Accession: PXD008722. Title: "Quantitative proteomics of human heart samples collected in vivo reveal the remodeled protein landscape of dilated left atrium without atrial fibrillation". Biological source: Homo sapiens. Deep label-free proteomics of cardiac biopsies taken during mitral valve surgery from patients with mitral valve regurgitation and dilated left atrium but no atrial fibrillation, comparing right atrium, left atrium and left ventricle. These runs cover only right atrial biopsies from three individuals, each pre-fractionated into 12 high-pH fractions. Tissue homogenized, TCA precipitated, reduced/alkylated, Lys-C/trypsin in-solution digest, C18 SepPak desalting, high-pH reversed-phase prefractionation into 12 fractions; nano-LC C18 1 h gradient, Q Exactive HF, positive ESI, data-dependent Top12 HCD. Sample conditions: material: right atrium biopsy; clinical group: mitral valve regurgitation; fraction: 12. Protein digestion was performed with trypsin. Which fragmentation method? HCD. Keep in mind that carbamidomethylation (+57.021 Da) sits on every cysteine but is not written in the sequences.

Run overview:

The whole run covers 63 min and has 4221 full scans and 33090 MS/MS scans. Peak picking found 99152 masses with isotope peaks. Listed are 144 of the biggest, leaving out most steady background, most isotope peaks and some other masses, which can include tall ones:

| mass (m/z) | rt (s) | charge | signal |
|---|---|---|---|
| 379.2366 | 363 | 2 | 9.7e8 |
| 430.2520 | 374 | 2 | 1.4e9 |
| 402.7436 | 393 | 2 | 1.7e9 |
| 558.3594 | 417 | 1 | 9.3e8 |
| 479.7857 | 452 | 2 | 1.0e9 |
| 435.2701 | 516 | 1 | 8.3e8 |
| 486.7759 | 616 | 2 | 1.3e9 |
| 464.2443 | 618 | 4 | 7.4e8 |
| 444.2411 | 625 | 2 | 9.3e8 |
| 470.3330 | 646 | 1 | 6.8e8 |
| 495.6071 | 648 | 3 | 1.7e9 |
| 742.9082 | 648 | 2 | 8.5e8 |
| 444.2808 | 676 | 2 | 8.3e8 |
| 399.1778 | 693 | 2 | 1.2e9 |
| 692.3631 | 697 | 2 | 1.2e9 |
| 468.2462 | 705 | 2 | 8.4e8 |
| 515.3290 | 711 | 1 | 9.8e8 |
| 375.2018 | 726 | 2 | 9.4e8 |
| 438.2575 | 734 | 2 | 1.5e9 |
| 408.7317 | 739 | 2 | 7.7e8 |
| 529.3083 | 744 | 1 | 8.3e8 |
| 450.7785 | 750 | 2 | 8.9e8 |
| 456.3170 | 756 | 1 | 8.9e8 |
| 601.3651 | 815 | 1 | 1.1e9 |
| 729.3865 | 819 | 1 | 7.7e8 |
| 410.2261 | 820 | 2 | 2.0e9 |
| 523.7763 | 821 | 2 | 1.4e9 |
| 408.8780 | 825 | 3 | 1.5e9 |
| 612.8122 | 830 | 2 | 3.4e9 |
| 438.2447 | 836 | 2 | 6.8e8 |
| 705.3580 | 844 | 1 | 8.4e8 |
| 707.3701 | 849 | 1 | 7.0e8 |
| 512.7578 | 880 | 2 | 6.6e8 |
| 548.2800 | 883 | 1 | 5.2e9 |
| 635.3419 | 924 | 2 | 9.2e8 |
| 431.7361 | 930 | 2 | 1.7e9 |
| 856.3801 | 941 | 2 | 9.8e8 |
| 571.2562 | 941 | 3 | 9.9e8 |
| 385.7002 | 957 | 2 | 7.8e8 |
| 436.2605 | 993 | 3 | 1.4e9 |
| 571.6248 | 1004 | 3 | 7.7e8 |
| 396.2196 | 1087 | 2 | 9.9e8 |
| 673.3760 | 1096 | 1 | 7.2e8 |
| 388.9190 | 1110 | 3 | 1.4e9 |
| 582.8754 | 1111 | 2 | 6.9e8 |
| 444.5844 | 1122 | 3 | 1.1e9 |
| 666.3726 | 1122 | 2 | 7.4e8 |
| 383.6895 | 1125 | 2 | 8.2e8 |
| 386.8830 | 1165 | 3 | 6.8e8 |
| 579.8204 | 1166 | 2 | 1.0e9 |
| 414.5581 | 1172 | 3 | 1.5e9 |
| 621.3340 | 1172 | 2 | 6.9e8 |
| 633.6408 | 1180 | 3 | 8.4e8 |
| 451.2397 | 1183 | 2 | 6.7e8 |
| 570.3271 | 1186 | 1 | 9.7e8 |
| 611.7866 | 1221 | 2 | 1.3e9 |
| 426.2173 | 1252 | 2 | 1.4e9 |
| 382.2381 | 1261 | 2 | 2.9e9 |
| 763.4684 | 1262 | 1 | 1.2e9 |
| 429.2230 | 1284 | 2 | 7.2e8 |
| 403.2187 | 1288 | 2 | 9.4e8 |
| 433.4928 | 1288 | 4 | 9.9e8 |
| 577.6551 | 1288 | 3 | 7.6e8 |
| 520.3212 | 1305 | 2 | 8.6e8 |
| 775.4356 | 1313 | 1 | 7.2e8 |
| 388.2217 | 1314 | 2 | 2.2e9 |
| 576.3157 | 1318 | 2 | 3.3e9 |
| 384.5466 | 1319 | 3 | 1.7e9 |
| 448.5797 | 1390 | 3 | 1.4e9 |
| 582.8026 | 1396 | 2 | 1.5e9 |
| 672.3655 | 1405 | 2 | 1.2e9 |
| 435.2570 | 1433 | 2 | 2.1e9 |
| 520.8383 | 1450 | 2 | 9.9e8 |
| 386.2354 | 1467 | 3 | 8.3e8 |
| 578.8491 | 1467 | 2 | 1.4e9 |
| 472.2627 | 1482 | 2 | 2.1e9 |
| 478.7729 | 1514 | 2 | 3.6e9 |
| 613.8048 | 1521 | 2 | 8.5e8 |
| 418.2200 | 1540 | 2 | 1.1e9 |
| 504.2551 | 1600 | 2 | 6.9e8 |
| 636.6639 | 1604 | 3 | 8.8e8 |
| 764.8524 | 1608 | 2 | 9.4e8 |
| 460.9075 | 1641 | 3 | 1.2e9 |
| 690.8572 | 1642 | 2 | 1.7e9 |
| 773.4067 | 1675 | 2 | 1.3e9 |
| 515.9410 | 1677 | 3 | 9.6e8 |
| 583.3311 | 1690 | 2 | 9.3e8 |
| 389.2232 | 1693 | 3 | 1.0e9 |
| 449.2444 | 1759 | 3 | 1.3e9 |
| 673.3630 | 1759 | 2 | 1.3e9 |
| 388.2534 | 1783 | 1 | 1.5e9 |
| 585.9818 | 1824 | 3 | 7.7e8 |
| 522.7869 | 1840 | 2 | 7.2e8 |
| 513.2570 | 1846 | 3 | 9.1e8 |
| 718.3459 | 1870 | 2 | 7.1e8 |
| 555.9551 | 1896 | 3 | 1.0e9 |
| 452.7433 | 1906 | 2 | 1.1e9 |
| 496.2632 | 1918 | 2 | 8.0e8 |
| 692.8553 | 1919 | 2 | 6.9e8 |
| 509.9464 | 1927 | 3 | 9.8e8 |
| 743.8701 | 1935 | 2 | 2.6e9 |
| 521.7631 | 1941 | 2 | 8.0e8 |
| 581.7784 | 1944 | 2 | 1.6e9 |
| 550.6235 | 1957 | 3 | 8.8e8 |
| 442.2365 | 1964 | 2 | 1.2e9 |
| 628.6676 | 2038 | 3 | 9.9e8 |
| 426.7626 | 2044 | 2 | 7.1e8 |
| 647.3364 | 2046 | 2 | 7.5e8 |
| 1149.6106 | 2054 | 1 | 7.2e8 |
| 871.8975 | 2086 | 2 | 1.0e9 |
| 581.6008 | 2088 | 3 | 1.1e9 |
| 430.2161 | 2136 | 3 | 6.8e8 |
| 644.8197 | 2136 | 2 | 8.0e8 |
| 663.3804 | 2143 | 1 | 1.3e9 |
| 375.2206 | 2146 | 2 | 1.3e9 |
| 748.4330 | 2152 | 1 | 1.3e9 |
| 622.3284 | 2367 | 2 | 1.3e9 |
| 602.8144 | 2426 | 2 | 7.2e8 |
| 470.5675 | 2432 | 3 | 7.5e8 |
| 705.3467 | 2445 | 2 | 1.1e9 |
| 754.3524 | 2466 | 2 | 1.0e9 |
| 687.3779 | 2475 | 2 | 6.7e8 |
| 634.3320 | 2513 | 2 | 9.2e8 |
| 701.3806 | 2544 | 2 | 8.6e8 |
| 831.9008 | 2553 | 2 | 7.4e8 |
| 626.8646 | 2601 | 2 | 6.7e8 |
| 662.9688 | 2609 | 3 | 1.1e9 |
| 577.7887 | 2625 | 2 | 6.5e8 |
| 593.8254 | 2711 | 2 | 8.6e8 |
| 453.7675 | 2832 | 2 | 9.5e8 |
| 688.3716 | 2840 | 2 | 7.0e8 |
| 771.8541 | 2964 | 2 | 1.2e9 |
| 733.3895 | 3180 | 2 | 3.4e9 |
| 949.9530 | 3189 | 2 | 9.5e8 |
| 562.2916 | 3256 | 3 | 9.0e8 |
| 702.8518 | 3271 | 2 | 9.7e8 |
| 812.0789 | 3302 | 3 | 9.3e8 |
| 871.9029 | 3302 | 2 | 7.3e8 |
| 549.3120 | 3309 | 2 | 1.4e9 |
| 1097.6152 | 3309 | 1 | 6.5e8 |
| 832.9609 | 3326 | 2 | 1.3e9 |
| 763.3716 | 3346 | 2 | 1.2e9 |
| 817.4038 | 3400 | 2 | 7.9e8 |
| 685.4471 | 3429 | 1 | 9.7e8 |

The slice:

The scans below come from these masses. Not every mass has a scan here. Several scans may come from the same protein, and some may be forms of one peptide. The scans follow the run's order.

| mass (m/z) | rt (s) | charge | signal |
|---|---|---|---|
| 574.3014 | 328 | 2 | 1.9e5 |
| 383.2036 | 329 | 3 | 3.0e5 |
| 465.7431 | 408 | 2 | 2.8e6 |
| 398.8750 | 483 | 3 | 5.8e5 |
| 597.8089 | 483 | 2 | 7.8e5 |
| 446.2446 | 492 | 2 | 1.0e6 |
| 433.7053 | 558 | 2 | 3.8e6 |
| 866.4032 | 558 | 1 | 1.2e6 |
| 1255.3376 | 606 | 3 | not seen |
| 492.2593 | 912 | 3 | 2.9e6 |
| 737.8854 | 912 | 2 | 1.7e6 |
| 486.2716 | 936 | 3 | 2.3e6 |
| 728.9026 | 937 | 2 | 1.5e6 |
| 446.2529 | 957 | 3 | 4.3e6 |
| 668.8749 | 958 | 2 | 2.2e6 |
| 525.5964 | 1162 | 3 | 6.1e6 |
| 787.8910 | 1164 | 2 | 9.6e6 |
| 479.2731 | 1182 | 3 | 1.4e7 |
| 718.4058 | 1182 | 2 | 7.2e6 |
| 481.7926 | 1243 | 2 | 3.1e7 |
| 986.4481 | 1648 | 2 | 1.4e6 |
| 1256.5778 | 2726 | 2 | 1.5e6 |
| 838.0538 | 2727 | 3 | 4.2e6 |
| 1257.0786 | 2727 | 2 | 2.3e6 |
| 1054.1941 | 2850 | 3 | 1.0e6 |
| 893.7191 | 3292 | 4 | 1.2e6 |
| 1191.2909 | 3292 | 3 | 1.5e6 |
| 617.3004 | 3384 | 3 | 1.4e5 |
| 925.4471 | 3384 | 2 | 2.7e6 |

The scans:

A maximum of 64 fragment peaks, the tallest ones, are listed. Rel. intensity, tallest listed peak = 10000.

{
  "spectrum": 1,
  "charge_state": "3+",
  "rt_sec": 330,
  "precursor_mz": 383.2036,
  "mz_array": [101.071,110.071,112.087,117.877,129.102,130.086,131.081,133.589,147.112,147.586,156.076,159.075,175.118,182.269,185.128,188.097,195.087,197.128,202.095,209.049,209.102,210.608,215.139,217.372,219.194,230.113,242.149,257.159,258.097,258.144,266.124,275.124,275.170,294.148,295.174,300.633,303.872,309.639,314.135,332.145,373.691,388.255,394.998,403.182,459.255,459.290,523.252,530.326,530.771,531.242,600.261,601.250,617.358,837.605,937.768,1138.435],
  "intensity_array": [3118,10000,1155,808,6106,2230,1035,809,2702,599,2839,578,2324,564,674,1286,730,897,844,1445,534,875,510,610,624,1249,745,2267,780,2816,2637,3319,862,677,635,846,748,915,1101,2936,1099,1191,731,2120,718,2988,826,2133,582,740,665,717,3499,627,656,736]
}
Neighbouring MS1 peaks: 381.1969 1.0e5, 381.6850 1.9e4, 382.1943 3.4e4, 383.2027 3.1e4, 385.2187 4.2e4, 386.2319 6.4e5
Hits: {"HHGAQSAALQK": "99%"}
Protein: Ankyrin repeat domain-containing protein 2 (ANKRD2, Q9GZV1)
Fragment matches: 147.112 -> y1, 275.170 -> y2, 388.255 -> y3, 459.290 -> y4, 530.326 -> y5, 617.358 -> y6, 275.124 -> b2, 332.145 -> b3, 403.182 -> b4, 202.095 -> b4^2, 531.242 -> b5, 266.124 -> b5^2, 309.639 -> b6^2, 129.102 -> y1-H2O, 130.086 -> y1-NH3, 257.159 -> y2-H2O, 258.144 -> y2-NH3, 314.135 -> b3-H2O, 600.261 -> b6-H2O, 601.250 -> b6-NH3, 300.633 -> b6-H2O^2, 131.081 -> int SA-CO, 159.075 -> int SA, 185.128 -> int AL, 195.087 -> int HG, 230.113 -> int SAA, 242.149 -> int LQ, 101.071 -> immonium Q, 110.071 -> immonium H

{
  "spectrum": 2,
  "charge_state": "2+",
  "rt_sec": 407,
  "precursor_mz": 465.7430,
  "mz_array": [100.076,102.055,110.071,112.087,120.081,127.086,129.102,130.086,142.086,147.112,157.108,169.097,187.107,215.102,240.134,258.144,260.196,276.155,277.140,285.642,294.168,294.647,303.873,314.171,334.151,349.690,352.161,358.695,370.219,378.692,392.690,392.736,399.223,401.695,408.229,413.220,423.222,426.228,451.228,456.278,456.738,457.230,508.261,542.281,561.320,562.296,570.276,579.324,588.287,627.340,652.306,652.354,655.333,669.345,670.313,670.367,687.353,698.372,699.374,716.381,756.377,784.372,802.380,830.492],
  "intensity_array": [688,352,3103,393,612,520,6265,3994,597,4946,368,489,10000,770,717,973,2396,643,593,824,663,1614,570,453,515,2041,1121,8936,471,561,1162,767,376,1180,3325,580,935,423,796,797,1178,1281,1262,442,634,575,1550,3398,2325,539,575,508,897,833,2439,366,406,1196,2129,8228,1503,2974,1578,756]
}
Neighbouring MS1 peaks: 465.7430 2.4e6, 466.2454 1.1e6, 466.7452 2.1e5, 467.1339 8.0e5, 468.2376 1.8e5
Hits: {"DVHRFEK": "99%"}
Protein: Ras-related GTP-binding protein A (RRAGA, Q7L523)
Fragment matches: 147.112 -> y1, 276.155 -> y2, 423.222 -> y3, 579.324 -> y4, 716.381 -> y5, 358.695 -> y5^2, 408.229 -> y6^2, 215.102 -> b2, 352.161 -> b3, 508.261 -> b4, 655.333 -> b5, 784.372 -> b6, 392.690 -> b6^2, 129.102 -> y1-H2O, 130.086 -> y1-NH3, 258.144 -> y2-H2O, 562.296 -> y4-NH3, 698.372 -> y5-H2O, 349.690 -> y5-H2O^2, 399.223 -> y6-H2O^2, 334.151 -> b3-H2O, 187.107 -> a2, 756.377 -> a6, 456.738 -> precursor-H2O^2, 457.230 -> precursor-NH3^2, 294.168 -> int HR, 570.276 -> int HRFE, 102.055 -> immonium E, 110.071 -> immonium H, 112.087 -> immonium R-NH3, 120.081 -> immonium F

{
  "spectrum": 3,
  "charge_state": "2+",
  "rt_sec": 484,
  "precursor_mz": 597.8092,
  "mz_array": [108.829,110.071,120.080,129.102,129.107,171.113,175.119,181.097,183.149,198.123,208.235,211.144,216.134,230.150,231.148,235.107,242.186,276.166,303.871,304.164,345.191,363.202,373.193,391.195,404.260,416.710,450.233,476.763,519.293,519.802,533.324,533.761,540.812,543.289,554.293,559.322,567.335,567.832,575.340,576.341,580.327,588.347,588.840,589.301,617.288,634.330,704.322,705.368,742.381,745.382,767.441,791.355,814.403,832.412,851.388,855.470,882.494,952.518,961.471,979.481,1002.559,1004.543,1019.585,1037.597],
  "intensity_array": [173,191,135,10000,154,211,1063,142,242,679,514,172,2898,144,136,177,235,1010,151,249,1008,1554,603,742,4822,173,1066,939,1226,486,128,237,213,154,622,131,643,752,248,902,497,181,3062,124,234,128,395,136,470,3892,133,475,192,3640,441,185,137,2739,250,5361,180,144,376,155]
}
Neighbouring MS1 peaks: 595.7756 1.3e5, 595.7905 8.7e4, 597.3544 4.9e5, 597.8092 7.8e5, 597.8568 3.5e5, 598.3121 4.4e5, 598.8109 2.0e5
Hits: {"SKFSPEN[Deamidated]TRK": "99%"}
Protein: Antithrombin-III (SERPINC1, P01008)
Fragment matches: 404.260 -> y3, 745.382 -> y6, 373.193 -> y6^2, 832.412 -> y7, 416.710 -> y7^2, 979.481 -> y8, 554.293 -> y9^2, 216.134 -> b2, 363.202 -> b3, 450.233 -> b4, 791.355 -> b7, 129.102 -> y1-H2O, 814.403 -> y7-H2O, 961.471 -> y8-H2O, 198.123 -> b2-H2O, 345.191 -> b3-H2O, 235.107 -> int FS, 120.080 -> immonium F

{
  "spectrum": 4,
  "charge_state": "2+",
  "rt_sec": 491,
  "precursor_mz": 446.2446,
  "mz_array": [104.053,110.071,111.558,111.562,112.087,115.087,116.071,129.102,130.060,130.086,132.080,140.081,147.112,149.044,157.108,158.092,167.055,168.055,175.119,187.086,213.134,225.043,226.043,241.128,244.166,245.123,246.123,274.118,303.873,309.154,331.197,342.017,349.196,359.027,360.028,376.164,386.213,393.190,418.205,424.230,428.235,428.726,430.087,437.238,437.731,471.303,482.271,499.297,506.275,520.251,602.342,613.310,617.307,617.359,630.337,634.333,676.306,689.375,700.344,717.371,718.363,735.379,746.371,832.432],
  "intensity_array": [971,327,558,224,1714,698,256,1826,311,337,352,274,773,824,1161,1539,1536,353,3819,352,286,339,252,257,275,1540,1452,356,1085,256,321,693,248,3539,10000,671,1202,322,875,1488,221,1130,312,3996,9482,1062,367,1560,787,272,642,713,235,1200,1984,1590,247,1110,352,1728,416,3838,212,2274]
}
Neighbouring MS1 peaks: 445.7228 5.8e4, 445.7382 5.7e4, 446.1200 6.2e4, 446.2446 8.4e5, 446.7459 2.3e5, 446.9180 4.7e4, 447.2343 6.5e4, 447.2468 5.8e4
Hits: {"RTQIMSR": "99%"}
Protein: Iron-sulfur cluster transfer protein NUBPL (NUBPL, Q8TB37)
Fragment matches: 175.119 -> y1, 393.190 -> y3, 506.275 -> y4, 634.333 -> y5, 735.379 -> y6, 386.213 -> b3, 499.297 -> b4, 630.337 -> b5, 717.371 -> b6, 157.108 -> y1-H2O, 158.092 -> y1-NH3, 245.123 -> y2-NH3, 376.164 -> y3-NH3, 617.307 -> y5-NH3, 309.154 -> y5-NH3^2, 241.128 -> b2-NH3, 482.271 -> b4-NH3, 613.310 -> b5-NH3, 700.344 -> b6-NH3, 471.303 -> a4, 602.342 -> a5, 689.375 -> a6, 437.238 -> precursor-H2O^2, 437.731 -> precursor-NH3^2, 104.053 -> immonium M, 112.087 -> immonium R-NH3

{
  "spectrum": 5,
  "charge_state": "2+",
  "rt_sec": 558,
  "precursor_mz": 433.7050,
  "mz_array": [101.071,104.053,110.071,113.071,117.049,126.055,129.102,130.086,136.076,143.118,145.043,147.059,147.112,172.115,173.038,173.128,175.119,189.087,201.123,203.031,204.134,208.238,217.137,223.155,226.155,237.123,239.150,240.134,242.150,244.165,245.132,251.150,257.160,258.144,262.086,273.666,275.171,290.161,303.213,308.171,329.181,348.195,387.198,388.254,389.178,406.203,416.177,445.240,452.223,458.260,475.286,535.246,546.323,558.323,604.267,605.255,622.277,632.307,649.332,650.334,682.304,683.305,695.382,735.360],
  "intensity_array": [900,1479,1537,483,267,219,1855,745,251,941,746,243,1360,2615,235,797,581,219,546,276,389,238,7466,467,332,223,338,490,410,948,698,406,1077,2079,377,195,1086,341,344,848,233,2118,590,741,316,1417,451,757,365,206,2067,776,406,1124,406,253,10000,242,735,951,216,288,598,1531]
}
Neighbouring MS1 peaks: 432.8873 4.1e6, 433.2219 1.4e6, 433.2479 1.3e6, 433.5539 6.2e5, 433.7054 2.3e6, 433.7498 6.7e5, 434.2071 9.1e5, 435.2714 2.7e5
Hits: {"MISESGSR": "99%"}
Protein: Catenin alpha-3 (CTNNA3, Q9UI47)
Fragment matches: 175.119 -> y1, 406.203 -> y4, 535.246 -> y5, 622.277 -> y6, 735.360 -> y7, 245.132 -> b2, 605.255 -> b6, 389.178 -> y4-NH3, 604.267 -> y6-H2O, 217.137 -> a2, 173.128 -> int IS-CO, 201.123 -> int IS, 104.053 -> immonium M

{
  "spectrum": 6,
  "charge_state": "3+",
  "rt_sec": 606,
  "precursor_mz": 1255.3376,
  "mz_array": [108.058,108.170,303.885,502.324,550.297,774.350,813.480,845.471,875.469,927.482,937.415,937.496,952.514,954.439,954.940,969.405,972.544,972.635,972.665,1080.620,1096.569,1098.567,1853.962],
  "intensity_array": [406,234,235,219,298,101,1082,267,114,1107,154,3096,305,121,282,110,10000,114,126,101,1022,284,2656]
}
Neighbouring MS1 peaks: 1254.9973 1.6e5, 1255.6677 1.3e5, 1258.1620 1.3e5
Hits: no reliable match

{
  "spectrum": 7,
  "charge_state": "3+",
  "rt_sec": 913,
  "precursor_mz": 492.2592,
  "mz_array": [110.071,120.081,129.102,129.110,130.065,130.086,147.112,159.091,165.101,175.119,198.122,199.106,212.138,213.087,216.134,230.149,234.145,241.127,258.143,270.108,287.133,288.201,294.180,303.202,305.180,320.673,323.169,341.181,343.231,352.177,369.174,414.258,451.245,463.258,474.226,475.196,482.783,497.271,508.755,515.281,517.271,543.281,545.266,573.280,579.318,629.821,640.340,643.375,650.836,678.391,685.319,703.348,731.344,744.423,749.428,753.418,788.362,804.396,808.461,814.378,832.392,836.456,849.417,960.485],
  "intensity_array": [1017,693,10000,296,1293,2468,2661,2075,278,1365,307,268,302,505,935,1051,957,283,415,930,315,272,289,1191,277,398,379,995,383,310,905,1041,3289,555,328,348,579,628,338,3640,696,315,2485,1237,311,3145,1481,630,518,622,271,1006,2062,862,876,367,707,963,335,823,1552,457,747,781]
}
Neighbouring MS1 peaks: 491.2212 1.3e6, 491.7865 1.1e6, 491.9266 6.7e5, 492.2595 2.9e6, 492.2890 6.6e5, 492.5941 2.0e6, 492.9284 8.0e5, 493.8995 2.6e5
Hits: {"TRESAWTKPDGVK": "99%"}
Protein: Transcription elongation regulator 1 (TCERG1, O14776)
Fragment matches: 147.112 -> y1, 303.202 -> y3, 515.281 -> y5, 258.143 -> y5^2, 643.375 -> y6, 744.423 -> y7, 474.226 -> b4, 545.266 -> b5, 731.344 -> b6, 832.392 -> b7, 960.485 -> b8, 129.102 -> y1-H2O, 130.086 -> y1-NH3, 497.271 -> y5-H2O, 241.127 -> b2-NH3, 814.378 -> b7-H2O, 517.271 -> a5, 703.348 -> a6, 804.396 -> a7, 270.108 -> int PDG, 341.181 -> int KPD, 369.174 -> int PDGV, 159.091 -> immonium W

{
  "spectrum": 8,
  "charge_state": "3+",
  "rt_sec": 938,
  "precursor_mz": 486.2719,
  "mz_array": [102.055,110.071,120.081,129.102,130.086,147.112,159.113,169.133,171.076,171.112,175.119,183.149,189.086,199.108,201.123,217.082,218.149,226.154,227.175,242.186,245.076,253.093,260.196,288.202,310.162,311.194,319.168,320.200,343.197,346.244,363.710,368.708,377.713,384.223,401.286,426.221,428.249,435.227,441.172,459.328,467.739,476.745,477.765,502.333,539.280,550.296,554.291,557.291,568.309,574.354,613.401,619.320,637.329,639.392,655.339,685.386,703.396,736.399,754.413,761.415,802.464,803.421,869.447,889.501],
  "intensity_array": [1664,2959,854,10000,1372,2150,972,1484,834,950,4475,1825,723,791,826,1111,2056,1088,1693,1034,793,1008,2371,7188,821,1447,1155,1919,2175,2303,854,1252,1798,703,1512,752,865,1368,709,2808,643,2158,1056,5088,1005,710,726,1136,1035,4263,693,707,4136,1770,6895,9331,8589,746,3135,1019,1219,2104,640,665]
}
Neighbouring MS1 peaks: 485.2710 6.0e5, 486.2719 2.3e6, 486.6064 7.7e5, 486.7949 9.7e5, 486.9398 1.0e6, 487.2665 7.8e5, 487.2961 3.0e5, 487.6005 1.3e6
Hits: {"TPKGPSSVEDIKAK": "99%"}
Protein: Nucleophosmin (NPM1, P06748)
Fragment matches: 147.112 -> y1, 218.149 -> y2, 346.244 -> y3, 459.328 -> y4, 574.354 -> y5, 703.396 -> y6, 802.464 -> y7, 889.501 -> y8, 199.108 -> b2, 384.223 -> b4, 568.309 -> b6, 655.339 -> b7, 754.413 -> b8, 129.102 -> y1-H2O, 130.086 -> y1-NH3, 201.123 -> y2-NH3, 685.386 -> y6-H2O, 343.197 -> y6-H2O^2, 557.291 -> y11-NH3^2, 550.296 -> b6-H2O, 637.329 -> b7-H2O, 319.168 -> b7-H2O^2, 736.399 -> b8-H2O, 171.112 -> a2, 217.082 -> int ED-CO, 226.154 -> int PK, 242.186 -> int IK, 245.076 -> int ED, 428.249 -> int DIKA, 554.291 -> int PKGPSS, 102.055 -> immonium E

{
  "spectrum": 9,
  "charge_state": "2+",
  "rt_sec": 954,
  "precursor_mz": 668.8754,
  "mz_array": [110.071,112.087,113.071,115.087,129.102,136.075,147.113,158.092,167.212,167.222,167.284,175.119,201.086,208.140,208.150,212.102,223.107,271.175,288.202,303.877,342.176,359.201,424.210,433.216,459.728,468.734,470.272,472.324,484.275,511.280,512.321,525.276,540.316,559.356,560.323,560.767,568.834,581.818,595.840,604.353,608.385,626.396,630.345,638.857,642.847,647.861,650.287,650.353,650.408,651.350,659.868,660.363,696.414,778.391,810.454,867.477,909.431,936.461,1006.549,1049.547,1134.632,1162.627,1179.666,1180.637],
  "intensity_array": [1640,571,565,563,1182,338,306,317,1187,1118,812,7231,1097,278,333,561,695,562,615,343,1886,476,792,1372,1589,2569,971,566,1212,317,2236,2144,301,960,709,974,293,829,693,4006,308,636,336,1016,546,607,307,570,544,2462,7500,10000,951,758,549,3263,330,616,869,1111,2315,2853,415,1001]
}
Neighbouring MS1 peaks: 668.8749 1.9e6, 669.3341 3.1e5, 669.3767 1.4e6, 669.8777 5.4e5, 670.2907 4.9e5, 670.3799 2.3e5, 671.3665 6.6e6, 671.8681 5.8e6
Hits: {"EALRGNHSALLR": "99%"}
Protein: ABI gene family member 3 (ABI3, Q9P2A4)
Fragment matches: 175.119 -> y1, 288.202 -> y2, 472.324 -> y4, 559.356 -> y5, 696.414 -> y6, 810.454 -> y7, 867.477 -> y8, 568.834 -> y10^2, 604.353 -> y11^2, 201.086 -> b2, 470.272 -> b4, 778.391 -> b7, 433.216 -> b8^2, 936.461 -> b9, 468.734 -> b9^2, 1049.547 -> b10, 525.276 -> b10^2, 1162.627 -> b11, 581.818 -> b11^2, 158.092 -> y1-NH3, 271.175 -> y2-NH3, 1006.549 -> y9-NH3, 560.323 -> y10-NH3^2, 595.840 -> y11-NH3^2, 424.210 -> b8-H2O^2, 459.728 -> b9-H2O^2, 1134.632 -> a11, 659.868 -> precursor-H2O^2, 660.363 -> precursor-NH3^2, 110.071 -> immonium H, 112.087 -> immonium R-NH3

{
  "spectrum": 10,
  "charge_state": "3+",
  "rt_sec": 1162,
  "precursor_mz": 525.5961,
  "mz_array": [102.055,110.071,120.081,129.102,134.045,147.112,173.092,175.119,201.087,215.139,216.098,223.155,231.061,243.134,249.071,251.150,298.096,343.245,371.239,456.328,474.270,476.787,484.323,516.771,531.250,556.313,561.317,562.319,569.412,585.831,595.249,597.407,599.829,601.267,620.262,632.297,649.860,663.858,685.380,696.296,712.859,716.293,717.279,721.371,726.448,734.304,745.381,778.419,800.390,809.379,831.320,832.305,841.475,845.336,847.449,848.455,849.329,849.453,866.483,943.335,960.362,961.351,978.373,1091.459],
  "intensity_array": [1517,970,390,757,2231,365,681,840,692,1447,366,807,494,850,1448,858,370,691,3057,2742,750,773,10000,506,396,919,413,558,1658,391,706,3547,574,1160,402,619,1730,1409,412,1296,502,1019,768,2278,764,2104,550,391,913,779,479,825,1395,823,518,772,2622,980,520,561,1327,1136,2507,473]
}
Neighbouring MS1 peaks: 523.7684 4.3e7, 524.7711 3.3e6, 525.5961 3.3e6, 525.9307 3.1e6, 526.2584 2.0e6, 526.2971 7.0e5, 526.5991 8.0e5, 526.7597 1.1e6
Hits: {"RTIIIEDNRSQDD": "99%"}
Protein: Mitochondrial import inner membrane translocase subunit Tim21 (TIMM21, Q9BVV7)
Fragment matches: 134.045 -> y1, 249.071 -> y2, 620.262 -> y5, 734.304 -> y6, 849.329 -> y7, 978.373 -> y8, 1091.459 -> y9, 371.239 -> b3, 484.323 -> b4, 597.407 -> b5, 726.448 -> b6, 841.475 -> b7, 556.313 -> b9^2, 599.829 -> b10^2, 663.858 -> b11^2, 721.371 -> b12^2, 231.061 -> y2-H2O, 716.293 -> y6-H2O, 717.279 -> y6-NH3, 831.320 -> y7-H2O, 832.305 -> y7-NH3, 960.362 -> y8-H2O, 961.351 -> y8-NH3, 712.859 -> b12-NH3^2, 343.245 -> a3, 456.328 -> a4, 569.412 -> a5, 215.139 -> int TI, 216.098 -> int SQ, 243.134 -> int IE, 102.055 -> immonium E

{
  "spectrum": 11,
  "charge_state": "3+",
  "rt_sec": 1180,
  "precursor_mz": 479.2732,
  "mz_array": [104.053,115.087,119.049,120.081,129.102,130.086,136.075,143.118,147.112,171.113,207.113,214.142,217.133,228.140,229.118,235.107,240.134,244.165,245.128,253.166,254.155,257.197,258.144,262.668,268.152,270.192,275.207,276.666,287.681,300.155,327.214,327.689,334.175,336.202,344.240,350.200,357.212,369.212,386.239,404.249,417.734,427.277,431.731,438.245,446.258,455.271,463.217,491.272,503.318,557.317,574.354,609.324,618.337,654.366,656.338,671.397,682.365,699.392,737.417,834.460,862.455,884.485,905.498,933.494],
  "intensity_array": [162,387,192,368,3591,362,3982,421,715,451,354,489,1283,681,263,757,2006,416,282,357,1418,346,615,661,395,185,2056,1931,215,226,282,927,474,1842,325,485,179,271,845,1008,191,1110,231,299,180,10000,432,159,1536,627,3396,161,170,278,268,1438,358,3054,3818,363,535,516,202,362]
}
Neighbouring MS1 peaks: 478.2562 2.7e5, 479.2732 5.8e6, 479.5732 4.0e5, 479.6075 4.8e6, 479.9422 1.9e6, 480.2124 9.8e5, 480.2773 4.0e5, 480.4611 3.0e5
Hits: {"LRGQPFYAVEKK": "99%"}
Protein: Lipoma-preferred partner (LPP, Q93052)
Fragment matches: 147.112 -> y1, 275.207 -> y2, 404.249 -> y3, 503.318 -> y4, 574.354 -> y5, 287.681 -> y5^2, 737.417 -> y6, 369.212 -> y6^2, 884.485 -> y7, 491.272 -> y8^2, 270.192 -> b2, 327.214 -> b3, 455.271 -> b4, 228.140 -> b4^2, 276.666 -> b5^2, 699.392 -> b6, 350.200 -> b6^2, 862.455 -> b7, 431.731 -> b7^2, 933.494 -> b8, 129.102 -> y1-H2O, 130.086 -> y1-NH3, 257.197 -> y2-H2O, 386.239 -> y3-H2O, 253.166 -> b2-NH3, 438.245 -> b4-NH3, 268.152 -> b5-NH3^2, 682.365 -> b6-NH3, 427.277 -> a4, 671.397 -> a6, 834.460 -> a7, 905.498 -> a8, 143.118 -> int AV-CO, 171.113 -> int AV, 207.113 -> int YA-CO, 217.133 -> int PF-CO, 229.118 -> int VE, 235.107 -> int YA, 240.134 -> int EK-H2O, 245.128 -> int PF, 258.144 -> int EK, 300.155 -> int AVE, 334.175 -> int YAV, 357.212 -> int VEK, 463.217 -> int YAVE, 120.081 -> immonium F, 136.075 -> immonium Y

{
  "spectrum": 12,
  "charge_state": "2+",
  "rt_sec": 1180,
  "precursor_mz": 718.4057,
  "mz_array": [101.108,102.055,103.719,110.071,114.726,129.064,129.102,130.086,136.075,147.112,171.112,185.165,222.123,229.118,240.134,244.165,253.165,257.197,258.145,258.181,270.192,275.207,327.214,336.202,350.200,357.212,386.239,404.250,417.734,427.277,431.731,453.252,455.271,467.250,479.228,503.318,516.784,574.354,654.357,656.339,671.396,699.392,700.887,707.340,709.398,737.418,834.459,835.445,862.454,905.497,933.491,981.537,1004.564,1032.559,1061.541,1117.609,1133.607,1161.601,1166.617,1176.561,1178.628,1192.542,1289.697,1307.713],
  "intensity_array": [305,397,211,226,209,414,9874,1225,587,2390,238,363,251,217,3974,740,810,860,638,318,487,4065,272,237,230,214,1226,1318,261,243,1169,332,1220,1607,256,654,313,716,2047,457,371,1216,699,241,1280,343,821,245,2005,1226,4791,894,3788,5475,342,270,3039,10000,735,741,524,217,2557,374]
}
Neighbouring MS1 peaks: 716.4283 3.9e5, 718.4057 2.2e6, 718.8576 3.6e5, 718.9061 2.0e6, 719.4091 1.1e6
Same neutral mass as scan 11, in a different charge state and at about the same time. Shared peaks include scan 11's b7^2, b8, y1, y2, y3, y4, y5 and y6.
Hits: {"LRGQPFYAVEKK": "99%"}
Protein: Lipoma-preferred partner (LPP, Q93052)
Fragment matches: 147.112 -> y1, 275.207 -> y2, 404.250 -> y3, 503.318 -> y4, 574.354 -> y5, 737.418 -> y6, 981.537 -> y8, 1166.617 -> y10, 270.192 -> b2, 327.214 -> b3, 455.271 -> b4, 699.392 -> b6, 350.200 -> b6^2, 862.454 -> b7, 431.731 -> b7^2, 933.491 -> b8, 467.250 -> b8^2, 1032.559 -> b9, 516.784 -> b9^2, 1161.601 -> b10, 1289.697 -> b11, 129.102 -> y1-H2O, 130.086 -> y1-NH3, 257.197 -> y2-H2O, 258.181 -> y2-NH3, 386.239 -> y3-H2O, 253.165 -> b2-NH3, 427.277 -> a4, 671.396 -> a6, 834.459 -> a7, 905.497 -> a8, 1004.564 -> a9, 1133.607 -> a10, 709.398 -> precursor-H2O^2, 171.112 -> int AV, 229.118 -> int VE, 240.134 -> int EK-H2O, 258.145 -> int EK, 357.212 -> int VEK, 479.228 -> int PFYA, 707.340 -> int PFYAVE, 101.108 -> immonium K, 102.055 -> immonium E, 136.075 -> immonium Y

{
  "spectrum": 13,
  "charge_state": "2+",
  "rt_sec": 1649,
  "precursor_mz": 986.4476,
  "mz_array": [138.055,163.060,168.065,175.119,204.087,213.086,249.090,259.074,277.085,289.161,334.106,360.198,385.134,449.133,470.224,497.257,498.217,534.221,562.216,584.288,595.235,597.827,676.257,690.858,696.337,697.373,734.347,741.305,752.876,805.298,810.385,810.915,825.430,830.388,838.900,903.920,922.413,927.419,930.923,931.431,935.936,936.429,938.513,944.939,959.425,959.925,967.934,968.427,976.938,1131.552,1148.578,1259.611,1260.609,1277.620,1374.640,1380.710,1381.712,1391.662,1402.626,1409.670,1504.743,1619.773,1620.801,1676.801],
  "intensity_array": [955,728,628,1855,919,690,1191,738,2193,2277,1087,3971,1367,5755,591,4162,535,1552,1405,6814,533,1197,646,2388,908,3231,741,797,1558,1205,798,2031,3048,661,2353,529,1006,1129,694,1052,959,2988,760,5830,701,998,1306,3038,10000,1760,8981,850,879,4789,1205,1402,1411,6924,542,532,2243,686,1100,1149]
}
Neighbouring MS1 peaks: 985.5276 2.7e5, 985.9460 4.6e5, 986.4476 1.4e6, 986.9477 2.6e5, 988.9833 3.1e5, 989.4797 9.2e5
Hits: none found

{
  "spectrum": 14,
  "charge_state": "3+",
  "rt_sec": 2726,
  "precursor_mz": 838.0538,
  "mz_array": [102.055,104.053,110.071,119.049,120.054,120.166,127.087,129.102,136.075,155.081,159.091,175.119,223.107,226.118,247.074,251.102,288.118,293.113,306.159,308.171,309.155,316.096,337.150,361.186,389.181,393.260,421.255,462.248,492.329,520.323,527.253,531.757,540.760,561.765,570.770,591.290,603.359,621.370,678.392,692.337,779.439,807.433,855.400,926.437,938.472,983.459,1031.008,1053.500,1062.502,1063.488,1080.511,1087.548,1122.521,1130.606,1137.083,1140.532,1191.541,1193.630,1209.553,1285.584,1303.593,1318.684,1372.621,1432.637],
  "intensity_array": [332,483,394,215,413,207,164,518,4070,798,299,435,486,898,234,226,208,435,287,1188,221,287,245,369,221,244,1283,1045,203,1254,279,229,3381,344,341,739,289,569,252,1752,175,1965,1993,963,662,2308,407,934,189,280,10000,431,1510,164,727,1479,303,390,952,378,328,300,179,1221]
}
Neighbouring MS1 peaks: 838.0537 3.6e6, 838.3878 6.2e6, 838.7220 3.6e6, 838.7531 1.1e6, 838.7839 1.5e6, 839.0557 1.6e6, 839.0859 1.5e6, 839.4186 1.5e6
Hits: {"VAHIVTGEMDSYEPGAYTEGVMR": "99%"}
Protein: Catenin alpha-3 (CTNNA3, Q9UI47)
Fragment matches: 175.119 -> y1, 306.159 -> y2, 462.248 -> y4, 591.290 -> y5, 692.337 -> y6, 855.400 -> y7, 926.437 -> y8, 983.459 -> y9, 1080.511 -> y10, 540.760 -> y10^2, 1209.553 -> y11, 1372.621 -> y12, 308.171 -> b3, 421.255 -> b4, 520.323 -> b5, 621.370 -> b6, 678.392 -> b7, 807.433 -> b8, 938.472 -> b9, 1053.500 -> b10, 527.253 -> b10^2, 1140.532 -> b11, 570.770 -> b11^2, 1303.593 -> b12, 1432.637 -> b13, 1062.502 -> y10-H2O, 1063.488 -> y10-NH3, 531.757 -> y10-H2O^2, 1191.541 -> y11-H2O, 603.359 -> b6-H2O, 1122.521 -> b11-H2O, 561.765 -> b11-H2O^2, 1285.584 -> b12-H2O, 393.260 -> a4, 492.329 -> a5, 779.439 -> a8, 127.087 -> int PG-CO, 155.081 -> int PG, 223.107 -> int SY-CO, 226.118 -> int PGA, 247.074 -> int MD, 251.102 -> int SY, 288.118 -> int TGE, 293.113 -> int YE, 389.181 -> int PGAY, 102.055 -> immonium E, 104.053 -> immonium M, 110.071 -> immonium H, 136.075 -> immonium Y

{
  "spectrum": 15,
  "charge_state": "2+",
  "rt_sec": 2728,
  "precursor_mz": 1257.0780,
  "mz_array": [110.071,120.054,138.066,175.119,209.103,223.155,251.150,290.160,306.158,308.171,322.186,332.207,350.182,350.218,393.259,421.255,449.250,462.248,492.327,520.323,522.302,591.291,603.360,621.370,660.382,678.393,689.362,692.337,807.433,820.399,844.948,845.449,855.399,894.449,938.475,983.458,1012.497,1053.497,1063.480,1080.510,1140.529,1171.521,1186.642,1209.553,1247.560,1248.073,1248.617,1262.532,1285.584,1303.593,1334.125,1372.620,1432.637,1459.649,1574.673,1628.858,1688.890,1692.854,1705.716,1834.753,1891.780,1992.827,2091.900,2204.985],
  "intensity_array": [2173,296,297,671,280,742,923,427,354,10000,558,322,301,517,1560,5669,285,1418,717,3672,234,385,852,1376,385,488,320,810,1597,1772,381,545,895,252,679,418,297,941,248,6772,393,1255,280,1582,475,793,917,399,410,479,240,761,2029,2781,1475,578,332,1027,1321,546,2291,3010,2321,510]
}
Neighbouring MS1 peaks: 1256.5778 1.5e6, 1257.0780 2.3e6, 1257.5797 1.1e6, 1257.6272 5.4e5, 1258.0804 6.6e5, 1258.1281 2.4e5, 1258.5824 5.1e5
Hits: {"VAHIVTGEMDSYEPGAYTEGVMR picked at isotope +1": "99%"}
Protein: Catenin alpha-3 (CTNNA3, Q9UI47)
Fragment matches: 175.119 -> y1, 306.158 -> y2, 462.248 -> y4, 591.291 -> y5, 692.337 -> y6, 855.399 -> y7, 983.458 -> y9, 1080.510 -> y10, 1209.553 -> y11, 1372.620 -> y12, 1459.649 -> y13, 1574.673 -> y14, 1705.716 -> y15, 1834.753 -> y16, 1891.780 -> y17, 1992.827 -> y18, 2091.900 -> y19, 2204.985 -> y20, 1171.521 -> y21^2, 308.171 -> b3, 421.255 -> b4, 520.323 -> b5, 621.370 -> b6, 678.393 -> b7, 807.433 -> b8, 938.475 -> b9, 1053.497 -> b10, 1140.529 -> b11, 1303.593 -> b12, 1432.637 -> b13, 1063.480 -> y10-NH3, 290.160 -> b3-H2O, 603.360 -> b6-H2O, 660.382 -> b7-H2O, 1285.584 -> b12-H2O, 393.259 -> a4, 492.327 -> a5, 1247.560 -> precursor-H2O^2, 209.103 -> int AH, 223.155 -> int HI-CO, 251.150 -> int HI, 322.186 -> int AHI, 350.218 -> int HIV, 110.071 -> immonium H

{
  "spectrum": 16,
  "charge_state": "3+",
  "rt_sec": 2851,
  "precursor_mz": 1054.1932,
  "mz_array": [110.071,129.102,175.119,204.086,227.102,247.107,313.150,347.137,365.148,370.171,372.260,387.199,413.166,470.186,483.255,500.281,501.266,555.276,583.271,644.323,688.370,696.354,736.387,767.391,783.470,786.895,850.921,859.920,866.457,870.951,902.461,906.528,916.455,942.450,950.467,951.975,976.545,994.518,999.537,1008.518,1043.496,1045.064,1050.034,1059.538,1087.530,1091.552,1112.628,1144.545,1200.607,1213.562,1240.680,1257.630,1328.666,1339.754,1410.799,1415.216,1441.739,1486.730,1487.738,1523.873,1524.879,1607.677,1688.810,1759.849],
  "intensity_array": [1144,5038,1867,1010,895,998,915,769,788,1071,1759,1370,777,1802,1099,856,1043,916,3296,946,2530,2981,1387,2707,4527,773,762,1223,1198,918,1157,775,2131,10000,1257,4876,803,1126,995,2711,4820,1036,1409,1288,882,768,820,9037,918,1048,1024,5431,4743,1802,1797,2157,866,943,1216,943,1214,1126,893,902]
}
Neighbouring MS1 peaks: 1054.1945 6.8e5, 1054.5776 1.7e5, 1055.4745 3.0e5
Hits: {"DSKPNISAHHISLASCLALTTPSEELPDR picked at isotope +1": "99%"}
Protein: A-kinase anchor protein 1, mitochondrial (AKAP1, Q92667)
Fragment matches: 175.119 -> y1, 387.199 -> y3, 500.281 -> y4, 942.450 -> y8, 1043.496 -> y9, 1144.545 -> y10, 1257.630 -> y11, 1328.666 -> y12, 1441.739 -> y13, 1688.810 -> y15, 1759.849 -> y16, 1415.216 -> y26^2, 950.467 -> b9, 1087.530 -> b10, 1200.607 -> b11, 644.323 -> b12^2, 736.387 -> b14^2, 859.920 -> b16^2, 916.455 -> b17^2, 951.975 -> b18^2, 1008.518 -> b19^2, 370.171 -> y3-NH3, 483.255 -> y4-NH3, 313.150 -> b3-H2O, 1050.034 -> b20-H2O^2, 110.071 -> immonium H

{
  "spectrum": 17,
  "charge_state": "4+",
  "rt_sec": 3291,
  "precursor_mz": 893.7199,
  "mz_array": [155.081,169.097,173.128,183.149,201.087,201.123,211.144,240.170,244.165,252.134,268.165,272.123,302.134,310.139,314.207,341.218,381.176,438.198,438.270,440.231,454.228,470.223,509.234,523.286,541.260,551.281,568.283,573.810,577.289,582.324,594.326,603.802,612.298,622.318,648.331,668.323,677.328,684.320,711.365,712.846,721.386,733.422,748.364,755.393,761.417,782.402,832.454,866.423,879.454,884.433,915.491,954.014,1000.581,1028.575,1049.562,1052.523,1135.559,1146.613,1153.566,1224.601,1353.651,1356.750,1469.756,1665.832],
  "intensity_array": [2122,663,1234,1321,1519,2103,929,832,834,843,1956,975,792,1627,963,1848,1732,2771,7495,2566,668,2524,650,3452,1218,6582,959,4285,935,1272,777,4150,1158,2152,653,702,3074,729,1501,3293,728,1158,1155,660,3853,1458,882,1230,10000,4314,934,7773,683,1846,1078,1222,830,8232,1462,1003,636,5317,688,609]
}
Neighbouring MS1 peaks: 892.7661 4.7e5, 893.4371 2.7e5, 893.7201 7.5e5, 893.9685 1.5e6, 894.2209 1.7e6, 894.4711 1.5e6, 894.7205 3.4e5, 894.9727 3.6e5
Hits: {"TVLGPDTAEPATAEAAVAPPDAGLPLPGLPAEGSPPPK": "99%"}
Protein: A-kinase anchor protein 1, mitochondrial (AKAP1, Q92667)
Fragment matches: 244.165 -> y2, 341.218 -> y3, 438.270 -> y4, 582.324 -> y6, 711.365 -> y7, 782.402 -> y8, 879.454 -> y9, 440.231 -> y9^2, 1049.562 -> y11, 1146.613 -> y12, 573.810 -> y12^2, 1356.750 -> y14, 954.014 -> y20^2, 201.123 -> b2, 314.207 -> b3, 755.393 -> b8, 884.433 -> b9, 1052.523 -> b11, 1153.566 -> b12, 1224.601 -> b13, 1353.651 -> b14, 1665.832 -> b18, 866.423 -> b9-H2O, 1135.559 -> b12-H2O, 173.128 -> a2, 155.081 -> int GP, 169.097 -> int PA, 183.149 -> int LP-CO, 201.087 -> int AE, 211.144 -> int LP, 268.165 -> int LGP, 272.123 -> int AEA, 302.134 -> int TAE, 310.139 -> int PPD, 381.176 -> int APPD, 438.198 -> int PPDAG, 454.228 -> int PDAGL, 470.223 -> int PATAE, 541.260 -> int PATAEA, 551.281 -> int PPDAGL

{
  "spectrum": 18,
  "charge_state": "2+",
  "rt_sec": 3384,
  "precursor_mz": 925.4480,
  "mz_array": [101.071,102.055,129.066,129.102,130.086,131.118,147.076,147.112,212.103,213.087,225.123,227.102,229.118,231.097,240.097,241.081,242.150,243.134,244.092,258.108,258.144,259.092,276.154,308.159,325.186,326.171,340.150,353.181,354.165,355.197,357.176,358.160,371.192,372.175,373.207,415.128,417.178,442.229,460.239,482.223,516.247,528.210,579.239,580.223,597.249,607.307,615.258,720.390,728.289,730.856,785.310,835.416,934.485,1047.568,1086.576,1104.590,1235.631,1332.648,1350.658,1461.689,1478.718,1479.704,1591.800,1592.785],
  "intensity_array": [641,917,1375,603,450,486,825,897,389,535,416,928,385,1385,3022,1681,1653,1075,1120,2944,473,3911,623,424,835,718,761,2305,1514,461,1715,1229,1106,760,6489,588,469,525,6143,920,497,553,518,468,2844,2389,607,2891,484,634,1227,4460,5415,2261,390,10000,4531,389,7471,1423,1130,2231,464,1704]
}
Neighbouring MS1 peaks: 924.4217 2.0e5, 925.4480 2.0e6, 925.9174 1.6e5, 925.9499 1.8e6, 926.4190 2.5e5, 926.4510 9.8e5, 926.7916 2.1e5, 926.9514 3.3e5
Hits: {"EQLQ[Deamidated]DMGLVDLFSPEK": "98%"}
Protein: Antithrombin-III (SERPINC1, P01008)
Fragment matches: 147.112 -> y1, 276.154 -> y2, 373.207 -> y3, 460.239 -> y4, 607.307 -> y5, 720.390 -> y6, 835.416 -> y7, 934.485 -> y8, 1047.568 -> y9, 1104.590 -> y10, 1235.631 -> y11, 1350.658 -> y12, 1479.704 -> y13, 1592.785 -> y14, 258.108 -> b2, 371.192 -> b3, 615.258 -> b5, 129.102 -> y1-H2O, 130.086 -> y1-NH3, 258.144 -> y2-H2O, 355.197 -> y3-H2O, 442.229 -> y4-H2O, 1086.576 -> y10-H2O, 1332.648 -> y12-H2O, 1461.689 -> y13-H2O, 240.097 -> b2-H2O, 241.081 -> b2-NH3, 353.181 -> b3-H2O, 354.165 -> b3-NH3, 482.223 -> b4-H2O, 597.249 -> b5-H2O, 728.289 -> b6-H2O, 785.310 -> b7-H2O, 102.055 -> a1, 227.102 -> int PE, 229.118 -> int DL, 242.150 -> int QL, 243.134 -> int LQ[Deamidated], 358.160 -> int LQ[Deamidated]D, 417.178 -> int DMGL, 101.071 -> immonium Q

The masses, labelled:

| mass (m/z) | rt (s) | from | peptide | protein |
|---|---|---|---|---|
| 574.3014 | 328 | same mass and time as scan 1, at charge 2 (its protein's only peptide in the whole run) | HHGAQSAALQK | ANKRD2 (rests on one peptide) |
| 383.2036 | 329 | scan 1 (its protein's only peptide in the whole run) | HHGAQSAALQK | ANKRD2 (rests on one peptide) |
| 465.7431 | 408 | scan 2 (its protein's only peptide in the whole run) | DVHRFEK | RRAGA (rests on one peptide) |
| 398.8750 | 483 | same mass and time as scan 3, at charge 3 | SKFSPEN[Deamidated]TRK | SERPINC1 |
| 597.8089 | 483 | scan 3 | SKFSPEN[Deamidated]TRK | SERPINC1 |
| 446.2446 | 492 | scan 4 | RTQIMSR | NUBPL |
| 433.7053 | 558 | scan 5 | MISESGSR | CTNNA3 |
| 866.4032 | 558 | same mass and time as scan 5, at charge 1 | MISESGSR | CTNNA3 |
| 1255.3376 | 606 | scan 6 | unknown | - |
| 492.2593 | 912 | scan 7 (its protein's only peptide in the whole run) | TRESAWTKPDGVK | TCERG1 (rests on one peptide) |
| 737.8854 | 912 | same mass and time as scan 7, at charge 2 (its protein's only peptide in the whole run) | TRESAWTKPDGVK | TCERG1 (rests on one peptide) |
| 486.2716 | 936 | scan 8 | TPKGPSSVEDIKAK | NPM1 |
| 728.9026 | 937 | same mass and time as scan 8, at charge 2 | TPKGPSSVEDIKAK | NPM1 |
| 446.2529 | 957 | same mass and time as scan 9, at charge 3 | EALRGNHSALLR | ABI3 |
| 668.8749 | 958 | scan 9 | EALRGNHSALLR | ABI3 |
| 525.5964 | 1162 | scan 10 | RTIIIEDNRSQDD | TIMM21 |
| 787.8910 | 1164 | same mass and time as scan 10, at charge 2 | RTIIIEDNRSQDD | TIMM21 |
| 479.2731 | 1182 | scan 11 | LRGQPFYAVEKK | LPP |
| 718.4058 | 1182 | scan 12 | LRGQPFYAVEKK | LPP |
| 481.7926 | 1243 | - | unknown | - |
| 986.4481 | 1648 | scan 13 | unknown | - |
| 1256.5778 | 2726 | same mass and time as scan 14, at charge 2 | VAHIVTGEMDSYEPGAYTEGVMR | CTNNA3 |
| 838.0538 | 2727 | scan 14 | VAHIVTGEMDSYEPGAYTEGVMR | CTNNA3 |
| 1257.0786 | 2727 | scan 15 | VAHIVTGEMDSYEPGAYTEGVMR picked at isotope +1 | CTNNA3 |
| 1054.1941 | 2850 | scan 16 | DSKPNISAHHISLASCLALTTPSEELPDR picked at isotope +1 | AKAP1 |
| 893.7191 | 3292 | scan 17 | TVLGPDTAEPATAEAAVAPPDAGLPLPGLPAEGSPPPK | AKAP1 |
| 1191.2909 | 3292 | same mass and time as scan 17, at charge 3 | TVLGPDTAEPATAEAAVAPPDAGLPLPGLPAEGSPPPK | AKAP1 |
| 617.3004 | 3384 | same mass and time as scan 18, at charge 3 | EQLQ[Deamidated]DMGLVDLFSPEK | SERPINC1 |
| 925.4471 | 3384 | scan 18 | EQLQ[Deamidated]DMGLVDLFSPEK | SERPINC1 |

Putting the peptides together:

- Scans 3 and 18: 2 peptides of Antithrombin-III (SERPINC1, P01008). These scans cover residues 259-268 and 365-380 of its 464 residues.
- Scans 5, 14 and 15: 2 peptides of Catenin alpha-3 (CTNNA3, Q9UI47). These scans cover residues 547-569 and 737-744 of its 895 residues.
- Scans 16 and 17: 2 peptides of A-kinase anchor protein 1, mitochondrial (AKAP1, Q92667). These scans cover residues 396-433 and 449-477 of its 903 residues.